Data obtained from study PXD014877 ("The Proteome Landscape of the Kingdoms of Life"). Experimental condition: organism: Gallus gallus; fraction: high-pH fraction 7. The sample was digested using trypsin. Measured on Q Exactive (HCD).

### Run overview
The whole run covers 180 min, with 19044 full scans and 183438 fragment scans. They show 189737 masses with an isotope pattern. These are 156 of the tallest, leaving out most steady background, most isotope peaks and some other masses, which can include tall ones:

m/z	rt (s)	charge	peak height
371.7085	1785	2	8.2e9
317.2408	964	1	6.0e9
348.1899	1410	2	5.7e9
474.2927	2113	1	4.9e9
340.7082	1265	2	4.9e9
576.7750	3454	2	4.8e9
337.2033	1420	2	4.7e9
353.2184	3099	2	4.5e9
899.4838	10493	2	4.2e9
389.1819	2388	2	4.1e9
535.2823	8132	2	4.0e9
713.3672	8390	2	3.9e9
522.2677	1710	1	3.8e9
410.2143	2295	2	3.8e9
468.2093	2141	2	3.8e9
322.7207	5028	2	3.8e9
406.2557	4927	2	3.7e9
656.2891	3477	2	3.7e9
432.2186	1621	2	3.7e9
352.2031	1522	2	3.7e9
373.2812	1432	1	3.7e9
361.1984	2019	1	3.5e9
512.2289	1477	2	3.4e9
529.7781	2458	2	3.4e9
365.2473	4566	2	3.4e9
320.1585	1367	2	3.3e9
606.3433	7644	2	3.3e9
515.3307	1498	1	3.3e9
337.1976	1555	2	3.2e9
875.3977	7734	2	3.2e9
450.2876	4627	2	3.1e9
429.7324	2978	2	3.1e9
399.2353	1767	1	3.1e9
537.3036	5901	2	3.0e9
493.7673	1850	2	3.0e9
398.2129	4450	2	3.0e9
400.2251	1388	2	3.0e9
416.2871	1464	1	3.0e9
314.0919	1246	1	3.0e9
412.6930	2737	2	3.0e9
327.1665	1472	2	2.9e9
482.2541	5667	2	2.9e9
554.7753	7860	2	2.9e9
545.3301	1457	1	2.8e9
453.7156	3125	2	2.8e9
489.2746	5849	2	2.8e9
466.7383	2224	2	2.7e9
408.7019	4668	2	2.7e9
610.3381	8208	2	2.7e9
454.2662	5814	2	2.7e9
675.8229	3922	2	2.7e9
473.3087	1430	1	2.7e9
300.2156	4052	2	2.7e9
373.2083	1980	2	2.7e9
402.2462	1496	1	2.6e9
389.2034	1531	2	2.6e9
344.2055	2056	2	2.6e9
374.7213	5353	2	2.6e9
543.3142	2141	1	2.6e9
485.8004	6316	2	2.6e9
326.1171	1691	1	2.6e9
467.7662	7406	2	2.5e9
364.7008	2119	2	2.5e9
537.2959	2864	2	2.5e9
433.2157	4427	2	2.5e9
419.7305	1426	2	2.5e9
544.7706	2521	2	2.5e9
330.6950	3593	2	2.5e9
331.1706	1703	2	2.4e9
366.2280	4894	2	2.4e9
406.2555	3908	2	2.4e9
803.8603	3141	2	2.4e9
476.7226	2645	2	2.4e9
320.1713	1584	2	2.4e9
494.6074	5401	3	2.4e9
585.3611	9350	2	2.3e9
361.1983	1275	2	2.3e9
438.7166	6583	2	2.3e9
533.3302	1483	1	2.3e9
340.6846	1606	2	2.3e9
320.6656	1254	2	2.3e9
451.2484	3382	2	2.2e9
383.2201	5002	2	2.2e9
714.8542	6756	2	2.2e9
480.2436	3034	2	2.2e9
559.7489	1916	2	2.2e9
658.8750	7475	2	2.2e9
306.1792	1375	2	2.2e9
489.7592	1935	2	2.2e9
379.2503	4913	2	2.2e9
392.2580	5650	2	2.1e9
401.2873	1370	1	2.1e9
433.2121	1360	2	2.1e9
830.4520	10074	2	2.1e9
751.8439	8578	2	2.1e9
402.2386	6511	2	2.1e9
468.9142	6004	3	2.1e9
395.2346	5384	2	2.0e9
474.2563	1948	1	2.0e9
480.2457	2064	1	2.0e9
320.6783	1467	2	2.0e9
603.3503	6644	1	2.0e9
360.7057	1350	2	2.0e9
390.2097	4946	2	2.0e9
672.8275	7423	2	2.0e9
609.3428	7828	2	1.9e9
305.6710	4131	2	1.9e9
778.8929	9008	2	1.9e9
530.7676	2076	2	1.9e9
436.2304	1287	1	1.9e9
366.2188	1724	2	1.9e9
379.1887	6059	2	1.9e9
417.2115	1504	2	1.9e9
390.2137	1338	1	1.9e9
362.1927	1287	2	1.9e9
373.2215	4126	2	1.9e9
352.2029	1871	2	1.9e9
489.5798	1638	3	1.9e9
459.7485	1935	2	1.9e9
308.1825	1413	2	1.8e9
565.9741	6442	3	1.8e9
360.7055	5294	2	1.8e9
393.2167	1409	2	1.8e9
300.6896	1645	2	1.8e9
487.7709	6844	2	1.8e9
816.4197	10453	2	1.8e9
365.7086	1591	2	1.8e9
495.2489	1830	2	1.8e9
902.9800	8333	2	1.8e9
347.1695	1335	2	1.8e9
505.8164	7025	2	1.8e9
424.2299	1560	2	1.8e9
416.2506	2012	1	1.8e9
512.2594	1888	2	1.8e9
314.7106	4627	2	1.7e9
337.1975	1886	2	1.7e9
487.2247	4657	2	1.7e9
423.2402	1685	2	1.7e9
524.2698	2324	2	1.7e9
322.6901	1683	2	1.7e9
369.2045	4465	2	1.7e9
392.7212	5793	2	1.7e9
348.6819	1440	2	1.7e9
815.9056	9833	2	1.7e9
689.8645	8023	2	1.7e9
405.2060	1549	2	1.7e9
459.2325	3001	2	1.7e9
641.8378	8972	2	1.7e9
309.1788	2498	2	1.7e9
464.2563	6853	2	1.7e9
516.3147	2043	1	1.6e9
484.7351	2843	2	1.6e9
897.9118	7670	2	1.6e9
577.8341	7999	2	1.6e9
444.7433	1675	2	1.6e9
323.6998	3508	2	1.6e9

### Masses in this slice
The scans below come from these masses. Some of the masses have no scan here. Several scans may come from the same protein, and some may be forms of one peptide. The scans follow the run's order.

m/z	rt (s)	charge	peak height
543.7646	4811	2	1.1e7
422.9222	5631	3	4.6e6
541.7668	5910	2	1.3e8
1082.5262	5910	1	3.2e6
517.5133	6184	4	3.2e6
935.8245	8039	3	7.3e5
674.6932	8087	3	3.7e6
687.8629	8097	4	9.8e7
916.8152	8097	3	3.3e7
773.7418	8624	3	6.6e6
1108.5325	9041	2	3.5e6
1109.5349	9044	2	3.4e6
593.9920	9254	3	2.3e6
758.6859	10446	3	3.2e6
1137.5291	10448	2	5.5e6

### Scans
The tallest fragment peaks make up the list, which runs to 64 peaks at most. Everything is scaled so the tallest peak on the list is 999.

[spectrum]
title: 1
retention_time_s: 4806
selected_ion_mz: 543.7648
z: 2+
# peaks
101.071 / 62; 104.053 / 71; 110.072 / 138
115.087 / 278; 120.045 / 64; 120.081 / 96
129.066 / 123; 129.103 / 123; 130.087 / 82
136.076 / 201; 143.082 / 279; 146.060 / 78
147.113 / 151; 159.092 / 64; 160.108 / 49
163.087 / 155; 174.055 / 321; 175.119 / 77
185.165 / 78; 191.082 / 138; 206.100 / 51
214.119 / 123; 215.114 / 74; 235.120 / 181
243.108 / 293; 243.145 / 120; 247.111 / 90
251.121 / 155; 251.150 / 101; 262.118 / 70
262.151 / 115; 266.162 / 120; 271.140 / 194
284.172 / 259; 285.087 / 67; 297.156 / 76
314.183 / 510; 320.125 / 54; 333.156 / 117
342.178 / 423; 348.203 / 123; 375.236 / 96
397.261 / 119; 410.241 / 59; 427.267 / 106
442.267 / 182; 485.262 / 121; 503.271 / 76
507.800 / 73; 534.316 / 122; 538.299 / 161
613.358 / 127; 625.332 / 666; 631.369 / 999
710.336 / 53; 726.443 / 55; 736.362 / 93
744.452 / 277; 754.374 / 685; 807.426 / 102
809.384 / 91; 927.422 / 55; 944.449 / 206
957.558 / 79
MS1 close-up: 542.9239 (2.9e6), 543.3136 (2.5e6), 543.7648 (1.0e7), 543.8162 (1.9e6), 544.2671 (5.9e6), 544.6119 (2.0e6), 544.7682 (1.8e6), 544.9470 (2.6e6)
Peak identities:
175.119,y1 +R
262.151,y2 +S
375.236,y3 +I
538.299,y4 +Y
625.332,y5 +S
754.374,y6 +E
944.449,y7 +W[Trp->Kynurenin]
143.082,b2 +AA
333.156,b3 +W[Trp->Kynurenin]
736.362,y6-H2O
927.422,y7-NH3
115.087,a2
136.076,immonium Y
159.092,immonium W
Rank 1: AAW[Trp->Kynurenin]ESYISR, probability 90%

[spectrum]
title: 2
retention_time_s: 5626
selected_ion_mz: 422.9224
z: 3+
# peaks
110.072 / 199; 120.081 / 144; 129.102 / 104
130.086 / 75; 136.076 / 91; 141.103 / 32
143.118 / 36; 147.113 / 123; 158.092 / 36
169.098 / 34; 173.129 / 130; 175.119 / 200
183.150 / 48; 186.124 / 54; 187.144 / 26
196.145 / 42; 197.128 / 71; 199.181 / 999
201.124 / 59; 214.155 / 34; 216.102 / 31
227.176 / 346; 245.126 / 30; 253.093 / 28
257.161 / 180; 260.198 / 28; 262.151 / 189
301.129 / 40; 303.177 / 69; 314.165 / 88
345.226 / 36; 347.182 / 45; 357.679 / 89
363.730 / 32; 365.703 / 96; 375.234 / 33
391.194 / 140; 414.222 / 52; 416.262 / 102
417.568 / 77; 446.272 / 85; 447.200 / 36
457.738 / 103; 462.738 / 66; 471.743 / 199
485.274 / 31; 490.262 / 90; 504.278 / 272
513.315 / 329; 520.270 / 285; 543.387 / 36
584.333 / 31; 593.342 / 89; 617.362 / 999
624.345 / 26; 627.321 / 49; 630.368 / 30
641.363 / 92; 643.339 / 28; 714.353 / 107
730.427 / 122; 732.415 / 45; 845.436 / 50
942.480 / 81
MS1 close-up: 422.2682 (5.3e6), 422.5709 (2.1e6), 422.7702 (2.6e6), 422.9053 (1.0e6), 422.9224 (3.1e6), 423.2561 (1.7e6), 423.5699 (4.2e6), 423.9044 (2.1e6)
Peak identities:
175.119,y1 +R
303.177,y2 +Q
416.262,y3 +L
513.315,y4 +P
257.161,y4++
485.274,b4
641.363,b6 +VG
158.092,y1-NH3
143.118,a2
Rank 1: GLK[Carbamidomethyl]EVGLPLQR, probability 25% / [Carbamidomethyl]-GLKEVGLPLQR, probability 5% / another sequence or form, probability 70%
The site of the modification is ambiguous.

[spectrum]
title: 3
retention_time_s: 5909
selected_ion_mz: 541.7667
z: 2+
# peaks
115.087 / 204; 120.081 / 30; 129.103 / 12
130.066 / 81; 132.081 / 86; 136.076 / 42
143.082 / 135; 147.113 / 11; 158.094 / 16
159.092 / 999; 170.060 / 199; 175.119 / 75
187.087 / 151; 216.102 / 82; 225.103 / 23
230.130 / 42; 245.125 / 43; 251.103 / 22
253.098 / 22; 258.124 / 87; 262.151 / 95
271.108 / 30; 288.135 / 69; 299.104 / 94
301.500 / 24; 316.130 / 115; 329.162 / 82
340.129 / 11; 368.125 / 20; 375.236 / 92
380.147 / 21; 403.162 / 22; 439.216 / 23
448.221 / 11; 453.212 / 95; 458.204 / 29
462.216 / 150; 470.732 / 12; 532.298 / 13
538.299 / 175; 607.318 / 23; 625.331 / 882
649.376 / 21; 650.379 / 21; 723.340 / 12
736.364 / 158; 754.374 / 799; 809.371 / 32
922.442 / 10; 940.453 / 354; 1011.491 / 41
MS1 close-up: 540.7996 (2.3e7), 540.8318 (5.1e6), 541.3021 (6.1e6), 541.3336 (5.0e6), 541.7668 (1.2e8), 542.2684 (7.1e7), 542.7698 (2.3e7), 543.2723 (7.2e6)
Compared with scan 1, this peptide measures about 4.00 Da lighter. The peaks in common include that scan's b2, y1, y2, y3, y4, y5 and y6. Moved by the same mass: scan 1's b3 to 329.162, y7 to 940.453.
Peak identities:
175.119,y1 +R
262.151,y2 +S
375.236,y3 +I
538.299,y4 +Y
625.331,y5 +S
754.374,y6 +E
940.453,y7 +W
470.732,y7++
1011.491,y8 +A
143.082,b2 +AA
329.162,b3 +W
458.204,b4 +E
158.094,y1-NH3
245.125,y2-NH3
607.318,y5-H2O
736.364,y6-H2O
922.442,y7-H2O
462.216,y7-NH3++
115.087,a2
230.130,int AW-CO
251.103,int SY
258.124,int AW
288.135,int WE-CO
316.130,int WE
380.147,int ESY
403.162,int WES
136.076,immonium Y
159.092,immonium W
Rank 1: AAWESYISR, probability 99%

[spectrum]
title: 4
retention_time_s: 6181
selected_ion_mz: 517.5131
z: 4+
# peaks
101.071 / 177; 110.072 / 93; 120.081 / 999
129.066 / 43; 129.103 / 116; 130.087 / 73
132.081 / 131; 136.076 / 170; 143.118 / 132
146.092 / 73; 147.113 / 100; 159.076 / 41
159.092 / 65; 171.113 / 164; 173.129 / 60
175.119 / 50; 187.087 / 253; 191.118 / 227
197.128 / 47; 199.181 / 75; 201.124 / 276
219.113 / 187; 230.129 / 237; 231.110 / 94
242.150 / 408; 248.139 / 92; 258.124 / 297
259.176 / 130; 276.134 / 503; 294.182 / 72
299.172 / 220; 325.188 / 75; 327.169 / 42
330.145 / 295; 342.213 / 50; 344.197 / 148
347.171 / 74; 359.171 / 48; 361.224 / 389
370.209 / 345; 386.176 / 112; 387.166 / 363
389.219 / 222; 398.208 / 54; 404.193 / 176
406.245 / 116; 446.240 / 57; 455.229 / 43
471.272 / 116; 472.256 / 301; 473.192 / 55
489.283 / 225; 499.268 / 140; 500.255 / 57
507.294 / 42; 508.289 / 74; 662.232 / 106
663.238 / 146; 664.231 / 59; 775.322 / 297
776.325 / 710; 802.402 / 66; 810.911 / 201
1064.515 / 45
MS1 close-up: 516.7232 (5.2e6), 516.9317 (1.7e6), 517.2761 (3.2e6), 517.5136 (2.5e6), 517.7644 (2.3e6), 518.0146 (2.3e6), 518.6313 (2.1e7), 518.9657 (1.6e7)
Peak identities:
147.113,y1 +K
294.182,y2 +F
197.128,y3++ +V
507.294,y5 +GG
1064.515,y9
810.911,y14++
219.113,b2 +FA
129.103,y1-H2O
130.087,y1-NH3
455.229,y8-H2O++
802.402,y14-NH3++
191.118,a2
101.071,immonium Q
110.072,immonium H
120.081,immonium F
136.076,immonium Y
Rank 1: FADIGNTVK[Carbamidomethyl]HQYEGGVFK, probability 35% / another sequence or form, probability 65%

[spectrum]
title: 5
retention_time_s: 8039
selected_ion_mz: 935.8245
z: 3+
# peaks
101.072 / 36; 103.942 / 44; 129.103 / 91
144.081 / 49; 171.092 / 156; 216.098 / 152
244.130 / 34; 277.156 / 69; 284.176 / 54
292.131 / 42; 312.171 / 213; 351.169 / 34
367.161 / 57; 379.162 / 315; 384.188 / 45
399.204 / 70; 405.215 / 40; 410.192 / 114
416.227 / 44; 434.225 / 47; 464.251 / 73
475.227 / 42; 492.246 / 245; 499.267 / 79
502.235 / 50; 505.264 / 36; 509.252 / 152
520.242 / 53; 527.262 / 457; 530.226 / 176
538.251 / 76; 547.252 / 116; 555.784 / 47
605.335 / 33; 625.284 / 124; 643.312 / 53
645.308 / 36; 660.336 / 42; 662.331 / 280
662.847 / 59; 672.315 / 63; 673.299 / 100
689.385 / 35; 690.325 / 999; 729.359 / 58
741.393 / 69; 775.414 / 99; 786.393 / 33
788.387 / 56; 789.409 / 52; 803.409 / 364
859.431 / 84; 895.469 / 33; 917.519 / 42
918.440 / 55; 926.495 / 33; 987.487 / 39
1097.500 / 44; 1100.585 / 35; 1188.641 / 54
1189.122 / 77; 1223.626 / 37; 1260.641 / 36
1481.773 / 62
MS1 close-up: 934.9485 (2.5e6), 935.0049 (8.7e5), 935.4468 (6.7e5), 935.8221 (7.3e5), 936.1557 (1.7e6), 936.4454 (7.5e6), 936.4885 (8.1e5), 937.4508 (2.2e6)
Peak identities:
788.387,y8
859.431,y9 +A
987.487,y10 +Q
1100.585,y11 +L
1481.773,y15
741.393,y15++
1188.641,y22++
803.409,b7
555.784,b9++ +LH[Carbamidomethyl]
1223.626,b10 +L
662.847,b11++ +T
789.409,b14++ +PGV
129.103,y1-H2O
101.072,immonium Q
Rank 1: VSDKPEFLH[Carbamidomethyl]LTPGVQLQAGGDNLGQK, probability 20% / VSDK[Carbamidomethyl]PEFLHLTPGVQLQAGGDNLGQK, probability 10% / another sequence or form, probability 70%
The site of the modification is ambiguous.

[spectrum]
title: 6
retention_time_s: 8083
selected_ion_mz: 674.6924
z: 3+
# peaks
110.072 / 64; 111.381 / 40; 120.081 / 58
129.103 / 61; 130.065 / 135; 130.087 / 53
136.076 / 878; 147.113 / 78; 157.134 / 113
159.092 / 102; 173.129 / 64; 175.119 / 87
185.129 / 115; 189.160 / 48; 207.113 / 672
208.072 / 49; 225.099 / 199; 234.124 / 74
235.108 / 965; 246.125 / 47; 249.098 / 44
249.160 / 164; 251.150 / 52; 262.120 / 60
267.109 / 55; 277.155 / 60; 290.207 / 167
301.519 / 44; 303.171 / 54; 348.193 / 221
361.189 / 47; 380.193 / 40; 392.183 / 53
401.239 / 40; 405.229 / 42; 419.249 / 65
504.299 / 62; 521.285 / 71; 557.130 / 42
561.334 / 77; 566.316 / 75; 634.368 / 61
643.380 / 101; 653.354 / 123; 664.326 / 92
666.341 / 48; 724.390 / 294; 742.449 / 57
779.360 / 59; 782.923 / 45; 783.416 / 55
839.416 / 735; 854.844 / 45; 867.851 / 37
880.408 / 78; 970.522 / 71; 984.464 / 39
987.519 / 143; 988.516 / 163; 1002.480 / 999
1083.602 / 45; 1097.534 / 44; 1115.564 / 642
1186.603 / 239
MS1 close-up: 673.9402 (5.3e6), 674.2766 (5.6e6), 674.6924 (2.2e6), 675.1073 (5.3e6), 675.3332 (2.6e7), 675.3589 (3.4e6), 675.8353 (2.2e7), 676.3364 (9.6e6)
Peak identities:
147.113,y1 +K
173.129,y3++ +VV
643.380,y7
742.449,y8 +V
782.923,y16++
185.129,b2 +IA
839.416,b17++
129.103,y1-H2O
130.087,y1-NH3
157.134,a2
110.072,immonium H
159.092,immonium W
Rank 1: IASWSDVVN[Deamidated]AHVVPGSGVVK, probability 25% / another sequence or form, probability 75%

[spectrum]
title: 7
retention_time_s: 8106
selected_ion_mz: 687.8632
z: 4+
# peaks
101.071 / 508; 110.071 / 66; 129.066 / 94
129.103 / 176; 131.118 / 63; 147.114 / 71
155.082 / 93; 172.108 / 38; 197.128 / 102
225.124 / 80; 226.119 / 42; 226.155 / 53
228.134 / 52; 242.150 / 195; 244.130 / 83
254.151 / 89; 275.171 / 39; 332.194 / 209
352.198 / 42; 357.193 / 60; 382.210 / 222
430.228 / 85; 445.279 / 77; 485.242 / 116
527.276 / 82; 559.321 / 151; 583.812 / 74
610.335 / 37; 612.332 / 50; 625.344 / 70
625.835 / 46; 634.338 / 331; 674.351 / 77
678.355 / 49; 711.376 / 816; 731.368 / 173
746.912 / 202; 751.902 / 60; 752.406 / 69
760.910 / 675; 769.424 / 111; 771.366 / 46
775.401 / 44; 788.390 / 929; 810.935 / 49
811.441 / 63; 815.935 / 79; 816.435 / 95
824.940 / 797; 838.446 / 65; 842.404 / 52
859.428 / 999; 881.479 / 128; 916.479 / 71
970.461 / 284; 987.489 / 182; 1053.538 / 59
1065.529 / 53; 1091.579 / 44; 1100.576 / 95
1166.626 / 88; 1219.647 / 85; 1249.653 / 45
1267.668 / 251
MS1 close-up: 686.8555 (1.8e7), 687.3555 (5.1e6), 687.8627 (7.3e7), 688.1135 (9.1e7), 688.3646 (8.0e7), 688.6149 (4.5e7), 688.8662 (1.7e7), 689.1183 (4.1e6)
Peak identities:
147.114,y1 +K
275.171,y2 +Q
332.194,y3 +G
445.279,y4 +L
559.321,y5 +N
674.351,y6 +D
731.368,y7 +G
788.390,y8 +G
859.428,y9 +A
987.489,y10 +Q
1100.576,y11 +L
816.435,y23+++
430.228,b4
527.276,b5 +P
916.479,b8 +EFL
1053.538,b9 +H
1166.626,b10 +L
583.812,b10++
1267.668,b11 +T
634.338,b11++
711.376,b13++ +PG
760.910,b14++ +V
824.940,b15++ +Q
881.479,b16++ +L
129.103,y1-H2O
771.366,y8-NH3
842.404,y9-NH3
970.461,y10-NH3
485.242,y10-H2O++
1249.653,b11-H2O
751.902,b14-H2O++
752.406,b14-NH3++
815.935,b15-H2O++
129.066,int AG
155.082,int PG
226.155,int KP
228.134,int VQ
242.150,int QL
244.130,int DK
254.151,int PGV
352.198,int HLT
382.210,int PGVQ
101.071,immonium Q
110.071,immonium H
Rank 1: VSDKPEFLHLTPGVQLQAGGDNLGQK, probability 99%

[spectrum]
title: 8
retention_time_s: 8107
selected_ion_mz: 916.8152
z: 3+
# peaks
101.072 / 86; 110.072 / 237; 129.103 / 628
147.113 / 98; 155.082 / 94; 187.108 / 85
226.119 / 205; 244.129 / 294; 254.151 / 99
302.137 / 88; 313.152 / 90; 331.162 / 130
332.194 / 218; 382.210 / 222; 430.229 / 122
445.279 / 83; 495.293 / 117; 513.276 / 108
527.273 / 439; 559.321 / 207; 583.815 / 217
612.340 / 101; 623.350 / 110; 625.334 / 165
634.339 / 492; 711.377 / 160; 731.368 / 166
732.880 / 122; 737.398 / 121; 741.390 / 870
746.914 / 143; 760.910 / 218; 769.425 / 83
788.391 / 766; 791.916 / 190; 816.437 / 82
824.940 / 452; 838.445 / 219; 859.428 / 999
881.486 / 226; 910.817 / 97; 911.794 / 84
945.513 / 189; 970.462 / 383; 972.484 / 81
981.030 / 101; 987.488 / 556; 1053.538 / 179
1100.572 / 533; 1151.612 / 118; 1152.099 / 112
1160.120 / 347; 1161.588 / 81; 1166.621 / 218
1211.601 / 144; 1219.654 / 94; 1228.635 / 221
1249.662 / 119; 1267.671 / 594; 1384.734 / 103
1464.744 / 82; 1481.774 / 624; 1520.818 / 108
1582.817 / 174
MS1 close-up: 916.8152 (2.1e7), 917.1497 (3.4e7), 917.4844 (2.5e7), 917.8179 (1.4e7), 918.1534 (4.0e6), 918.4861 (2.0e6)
The same neutral mass as scan 7, at another charge and at about the same time. Recurring here: that scan's y4, y5, y7, y8, y9, y10, y11 and y23+++.
Peak identities:
147.113,y1 +K
332.194,y3 +GQ
445.279,y4 +L
559.321,y5 +N
731.368,y7 +GD
788.391,y8 +G
859.428,y9 +A
987.488,y10 +Q
1100.572,y11 +L
1228.635,y12 +Q
1481.774,y15 +PGV
741.390,y15++
1582.817,y16 +T
791.916,y16++
1160.120,y22++
816.437,y23+++ +K
187.108,b2 +VS
302.137,b3 +D
430.229,b4 +K
1053.538,b9
1166.621,b10 +L
583.815,b10++
1267.671,b11 +T
634.339,b11++
711.377,b13++ +PG
1520.818,b14 +V
760.910,b14++
824.940,b15++ +Q
881.486,b16++ +L
945.513,b17++ +Q
981.030,b18++ +A
129.103,y1-H2O
970.462,y10-NH3
1211.601,y12-NH3
1464.744,y15-NH3
732.880,y15-NH3++
1249.662,b11-H2O
625.334,b11-H2O++
910.817,prec-H2O+++
155.082,int PG
244.129,int DK
254.151,int PGV
313.152,int SDK-H2O
331.162,int SDK
382.210,int PGVQ
495.293,int PGVQL
623.350,int PGVQLQ
737.398,int PEFLHL
101.072,immonium Q
110.072,immonium H
Rank 1: VSDKPEFLHLTPGVQLQAGGDNLGQK, probability 99%

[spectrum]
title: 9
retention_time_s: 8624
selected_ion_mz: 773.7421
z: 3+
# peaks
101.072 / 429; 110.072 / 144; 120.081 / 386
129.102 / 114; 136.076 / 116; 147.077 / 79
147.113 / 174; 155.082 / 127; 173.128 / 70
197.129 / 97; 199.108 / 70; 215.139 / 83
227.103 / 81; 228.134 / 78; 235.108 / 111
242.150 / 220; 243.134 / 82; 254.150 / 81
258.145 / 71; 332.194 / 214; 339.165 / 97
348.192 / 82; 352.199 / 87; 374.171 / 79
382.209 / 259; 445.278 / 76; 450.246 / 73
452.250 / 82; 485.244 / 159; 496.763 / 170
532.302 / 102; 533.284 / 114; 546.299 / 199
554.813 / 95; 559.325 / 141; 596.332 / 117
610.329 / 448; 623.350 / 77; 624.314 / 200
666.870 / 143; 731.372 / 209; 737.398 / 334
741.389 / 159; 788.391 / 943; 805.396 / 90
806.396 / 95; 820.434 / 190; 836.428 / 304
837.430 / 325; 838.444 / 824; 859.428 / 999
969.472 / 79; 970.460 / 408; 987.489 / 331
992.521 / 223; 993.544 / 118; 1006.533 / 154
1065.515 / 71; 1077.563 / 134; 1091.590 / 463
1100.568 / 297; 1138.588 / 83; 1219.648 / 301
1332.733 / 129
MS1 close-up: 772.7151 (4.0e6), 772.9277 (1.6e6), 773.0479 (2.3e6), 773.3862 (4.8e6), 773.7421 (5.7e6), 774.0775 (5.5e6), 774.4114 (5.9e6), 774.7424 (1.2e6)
Relative to scan 7, the neutral mass is about 429.22 Da lighter. The peaks in common include scan 7's y3, y4, y5, y7, y8, y9, y10 and y11. Moved by the same mass, divided by the ion's charge: that scan's b9 to 624.314 (b5 here), b10 to 737.398 (b6 here), b11 to 838.444 (b7 here), b13++ to 496.763 (b9++ here), b14++ to 546.299 (b10++ here).
Peak identities:
147.113,y1 +K
332.194,y3 +GQ
445.278,y4 +L
559.325,y5 +N
731.372,y7 +GD
788.391,y8 +G
859.428,y9 +A
987.489,y10 +Q
1100.568,y11 +L
741.389,y15++
227.103,b2 +PE
374.171,b3 +F
624.314,b5 +LH
737.398,b6 +L
838.444,b7 +T
992.521,b9 +PG
496.763,b9++
1091.590,b10 +V
546.299,b10++
1219.648,b11 +Q
610.329,b11++
1332.733,b12 +L
666.870,b12++
129.102,y1-H2O
258.145,y2-NH3
969.472,y10-H2O
970.460,y10-NH3
485.244,y10-H2O++
820.434,b7-H2O
199.108,a2
155.082,int PG
197.129,int LT-H2O
215.139,int LT
228.134,int VQ
242.150,int QL
254.150,int PGV
352.199,int HLT
382.209,int PGVQ
623.350,int PGVQLQ
101.072,immonium Q
110.072,immonium H
120.081,immonium F
Rank 1: PEFLHLTPGVQLQAGGDNLGQK, probability 99%

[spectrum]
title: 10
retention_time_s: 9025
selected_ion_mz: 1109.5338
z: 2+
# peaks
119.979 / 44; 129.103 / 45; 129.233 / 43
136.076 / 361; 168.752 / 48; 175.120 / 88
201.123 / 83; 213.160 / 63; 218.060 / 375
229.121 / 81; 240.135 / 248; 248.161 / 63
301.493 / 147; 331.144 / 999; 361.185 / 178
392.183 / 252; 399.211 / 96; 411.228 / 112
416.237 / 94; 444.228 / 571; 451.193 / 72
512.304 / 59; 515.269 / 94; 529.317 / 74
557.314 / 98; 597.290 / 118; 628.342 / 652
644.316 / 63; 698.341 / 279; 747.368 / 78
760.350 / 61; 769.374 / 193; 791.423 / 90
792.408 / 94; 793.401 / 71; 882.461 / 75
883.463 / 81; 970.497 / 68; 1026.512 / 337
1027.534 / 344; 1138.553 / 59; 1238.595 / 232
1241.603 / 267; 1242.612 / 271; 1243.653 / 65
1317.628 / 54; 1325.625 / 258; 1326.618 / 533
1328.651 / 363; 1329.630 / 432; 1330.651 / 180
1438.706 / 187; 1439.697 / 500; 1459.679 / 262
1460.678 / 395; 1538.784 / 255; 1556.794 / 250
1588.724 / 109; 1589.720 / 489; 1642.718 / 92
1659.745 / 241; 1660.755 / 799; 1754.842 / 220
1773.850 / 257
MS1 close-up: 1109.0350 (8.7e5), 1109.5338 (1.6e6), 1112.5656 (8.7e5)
Peak identities:
248.161,y2 +TK
411.228,y3 +Y
597.290,y5 +GE
698.341,y6 +T
769.374,y7 +A
882.461,y8 +L
1026.512,y10 +GS
1241.603,y12 +SQ
1459.679,y14 +MS
1588.724,y15 +E
1659.745,y16 +A
218.060,b2 +GC[Carbamidomethyl]
331.144,b3 +L
444.228,b4 +L
557.314,b5 +I
129.103,y1-H2O
1642.718,y16-NH3
1754.842,y17-H2O
416.237,a4
529.317,a5
201.123,int SL
136.076,immonium Y
883.463,y8 13C
1242.612,y12 13C
1460.678,y14 13C
1589.720,y15 13C
1660.755,y16 13C
Rank 1: GC[Carbamidomethyl]LLIAEMSSQGSLATGEYTK at M+2, probability 99%

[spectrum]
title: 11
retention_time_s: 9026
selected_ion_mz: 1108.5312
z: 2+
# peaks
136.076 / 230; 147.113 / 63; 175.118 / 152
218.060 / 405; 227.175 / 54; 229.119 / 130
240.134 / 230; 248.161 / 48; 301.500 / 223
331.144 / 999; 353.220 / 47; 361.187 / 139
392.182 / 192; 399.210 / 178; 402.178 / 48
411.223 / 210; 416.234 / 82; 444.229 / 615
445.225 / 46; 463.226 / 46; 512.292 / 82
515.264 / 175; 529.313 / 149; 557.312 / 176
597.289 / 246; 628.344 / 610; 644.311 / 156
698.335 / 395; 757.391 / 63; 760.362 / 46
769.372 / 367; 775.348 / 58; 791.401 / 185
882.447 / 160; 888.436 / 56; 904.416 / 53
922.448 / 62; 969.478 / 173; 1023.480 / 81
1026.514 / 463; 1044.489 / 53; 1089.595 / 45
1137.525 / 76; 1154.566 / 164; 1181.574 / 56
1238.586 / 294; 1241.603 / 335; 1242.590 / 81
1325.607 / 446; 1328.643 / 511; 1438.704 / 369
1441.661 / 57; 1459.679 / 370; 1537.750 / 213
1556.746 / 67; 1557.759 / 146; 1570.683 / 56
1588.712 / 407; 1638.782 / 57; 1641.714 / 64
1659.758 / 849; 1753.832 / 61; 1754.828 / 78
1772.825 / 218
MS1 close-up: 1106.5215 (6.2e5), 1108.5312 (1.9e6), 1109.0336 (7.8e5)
Peak identities:
147.113,y1 +K
248.161,y2 +T
411.223,y3 +Y
597.289,y5 +GE
698.335,y6 +T
769.372,y7 +A
882.447,y8 +L
969.478,y9 +S
1026.514,y10 +G
1154.566,y11 +Q
1241.603,y12 +S
1328.643,y13 +S
1459.679,y14 +M
1588.712,y15 +E
1659.758,y16 +A
1772.825,y17 +I
218.060,b2 +GC[Carbamidomethyl]
331.144,b3 +L
444.229,b4 +L
557.312,b5 +I
628.344,b6 +A
757.391,b7 +E
888.436,b8 +M
1137.525,y11-NH3
1441.661,y14-H2O
1570.683,y15-H2O
1754.828,y17-H2O
1044.489,b10-H2O
416.234,a4
529.313,a5
227.175,int LL
136.076,immonium Y
Rank 1: GC[Carbamidomethyl]LLIAEMSSQGSLATGEYTK, probability 99%

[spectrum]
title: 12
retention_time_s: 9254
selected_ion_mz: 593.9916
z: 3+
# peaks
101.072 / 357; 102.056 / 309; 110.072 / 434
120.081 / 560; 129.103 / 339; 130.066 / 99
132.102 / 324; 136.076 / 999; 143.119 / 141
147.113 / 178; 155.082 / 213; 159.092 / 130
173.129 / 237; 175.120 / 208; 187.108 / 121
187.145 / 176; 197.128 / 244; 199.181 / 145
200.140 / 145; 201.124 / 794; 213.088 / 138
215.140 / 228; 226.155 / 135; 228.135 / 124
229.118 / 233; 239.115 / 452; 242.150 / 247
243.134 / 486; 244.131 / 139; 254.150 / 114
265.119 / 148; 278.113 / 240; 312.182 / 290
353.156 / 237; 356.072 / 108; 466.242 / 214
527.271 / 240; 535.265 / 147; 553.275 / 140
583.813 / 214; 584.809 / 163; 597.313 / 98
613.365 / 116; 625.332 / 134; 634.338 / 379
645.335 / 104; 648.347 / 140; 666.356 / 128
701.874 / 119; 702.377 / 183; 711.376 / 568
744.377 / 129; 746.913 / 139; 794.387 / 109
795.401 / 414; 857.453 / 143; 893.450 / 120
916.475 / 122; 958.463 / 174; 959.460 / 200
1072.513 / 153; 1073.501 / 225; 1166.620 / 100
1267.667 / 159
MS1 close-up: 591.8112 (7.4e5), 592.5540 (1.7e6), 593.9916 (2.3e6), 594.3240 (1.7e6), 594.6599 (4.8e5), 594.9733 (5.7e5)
Relative to scan 7, this peptide measures about 968.47 Da lighter. Recurring here: scan 7's b8, b10, b10++, b11, b11++ and b13++. Shifted by that mass: scan 7's y11 to 132.102 (y1 here).
Peak identities:
132.102,y1 +L
187.108,b2 +VS
916.475,b8
527.271,b9++ +H
1166.620,b10 +L
583.813,b10++
1267.667,b11 +T
634.338,b11++
711.376,b13++ +PG
242.150,y2-H2O
243.134,y2-NH3
625.332,b11-H2O++
702.377,b13-H2O++
254.150,int PGV
101.072,immonium Q
102.056,immonium E
110.072,immonium H
120.081,immonium F
Rank 1: VSDKPEFLHLTPGVQL, probability 90%

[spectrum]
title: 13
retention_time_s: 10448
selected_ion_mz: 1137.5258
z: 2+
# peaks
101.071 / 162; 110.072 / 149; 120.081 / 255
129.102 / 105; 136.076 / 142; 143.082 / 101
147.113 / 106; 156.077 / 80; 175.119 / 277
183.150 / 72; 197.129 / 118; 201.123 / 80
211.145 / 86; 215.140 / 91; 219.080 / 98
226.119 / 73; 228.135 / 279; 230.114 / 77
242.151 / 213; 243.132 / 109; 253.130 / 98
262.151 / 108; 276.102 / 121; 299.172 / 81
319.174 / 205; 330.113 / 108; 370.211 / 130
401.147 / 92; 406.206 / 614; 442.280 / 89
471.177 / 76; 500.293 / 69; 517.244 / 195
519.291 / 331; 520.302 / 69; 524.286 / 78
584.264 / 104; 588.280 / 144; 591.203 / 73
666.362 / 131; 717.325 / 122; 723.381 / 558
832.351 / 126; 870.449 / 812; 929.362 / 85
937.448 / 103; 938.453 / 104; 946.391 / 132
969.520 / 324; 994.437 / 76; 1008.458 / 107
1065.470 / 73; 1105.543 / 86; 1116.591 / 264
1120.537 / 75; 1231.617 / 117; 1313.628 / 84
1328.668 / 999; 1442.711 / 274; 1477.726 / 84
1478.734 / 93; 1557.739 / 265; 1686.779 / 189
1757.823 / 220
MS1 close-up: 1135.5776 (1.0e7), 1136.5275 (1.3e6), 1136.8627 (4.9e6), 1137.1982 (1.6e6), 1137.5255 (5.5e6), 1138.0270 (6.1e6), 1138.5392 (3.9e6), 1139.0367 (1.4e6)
Peak identities:
175.119,y1 +R
262.151,y2 +S
319.174,y3 +G
406.206,y4 +S
519.291,y5 +I
666.362,y6 +F
723.381,y7 +G
870.449,y8 +F
969.520,y9 +V
1116.591,y10 +F
1231.617,y11 +D
1328.668,y12 +P
1442.711,y13 +N
1557.739,y14 +D
1686.779,y15 +E
1757.823,y16 +A
143.082,b2 +AA
242.151,b3 +V
370.211,b4 +Q
517.244,b5 +M[Oxidation]
588.280,b6 +A
717.325,b7 +E
832.351,b8 +D
946.391,b9 +N
1008.458,y18-NH3++
524.286,b6-CH4SO
929.362,b9-NH3
201.123,int IS
219.080,int M[Oxidation]A
228.135,int VQ
276.102,int QM[Oxidation]
299.172,int AVQ
101.071,immonium Q
120.081,immonium F
Rank 1: AAVQM[Oxidation]AEDNPDFVFGFISGSR, probability 99%

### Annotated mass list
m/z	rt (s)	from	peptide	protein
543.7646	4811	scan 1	AAW[Trp->Kynurenin]ESYISR	Uridine 5'-monophosphate synthase (Q5ZMR2)
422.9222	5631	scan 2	GLK[Carbamidomethyl]EVGLPLQR (only a guess)	Uridine 5'-monophosphate synthase (Q5ZMR2), if the peptide is right
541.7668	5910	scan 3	AAWESYISR	Uridine 5'-monophosphate synthase (Q5ZMR2)
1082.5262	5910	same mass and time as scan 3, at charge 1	AAWESYISR	Uridine 5'-monophosphate synthase (Q5ZMR2)
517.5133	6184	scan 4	FADIGNTVK[Carbamidomethyl]HQYEGGVFK (only a guess)	Uridine 5'-monophosphate synthase (Q5ZMR2), if the peptide is right
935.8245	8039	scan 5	VSDKPEFLH[Carbamidomethyl]LTPGVQLQAGGDNLGQK (only a guess)	Uridine 5'-monophosphate synthase (Q5ZMR2), if the peptide is right
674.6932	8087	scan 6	IASWSDVVN[Deamidated]AHVVPGSGVVK (only a guess)	Uridine 5'-monophosphate synthase (Q5ZMR2), if the peptide is right
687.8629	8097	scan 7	VSDKPEFLHLTPGVQLQAGGDNLGQK	Uridine 5'-monophosphate synthase (Q5ZMR2)
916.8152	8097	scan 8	VSDKPEFLHLTPGVQLQAGGDNLGQK	Uridine 5'-monophosphate synthase (Q5ZMR2)
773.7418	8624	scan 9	PEFLHLTPGVQLQAGGDNLGQK	Uridine 5'-monophosphate synthase (Q5ZMR2)
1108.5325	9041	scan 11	GC[Carbamidomethyl]LLIAEMSSQGSLATGEYTK	Uridine 5'-monophosphate synthase (Q5ZMR2)
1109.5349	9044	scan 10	GC[Carbamidomethyl]LLIAEMSSQGSLATGEYTK at M+2	Uridine 5'-monophosphate synthase (Q5ZMR2)
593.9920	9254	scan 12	VSDKPEFLHLTPGVQL	Uridine 5'-monophosphate synthase (Q5ZMR2)
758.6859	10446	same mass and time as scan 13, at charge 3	AAVQM[Oxidation]AEDNPDFVFGFISGSR	Uridine 5'-monophosphate synthase (Q5ZMR2)
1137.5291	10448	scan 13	AAVQM[Oxidation]AEDNPDFVFGFISGSR	Uridine 5'-monophosphate synthase (Q5ZMR2)

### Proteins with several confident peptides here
- Scans 1, 3, 7, 8, 9, 10, 11, 12 and 13: 6 peptides of Uridine 5'-monophosphate synthase (RCJMB04_1g10, Q5ZMR2). These scans cover residues 361-428 and 466-474 of its 479 residues. Scans 2, 4, 5 and 6 may belong here too.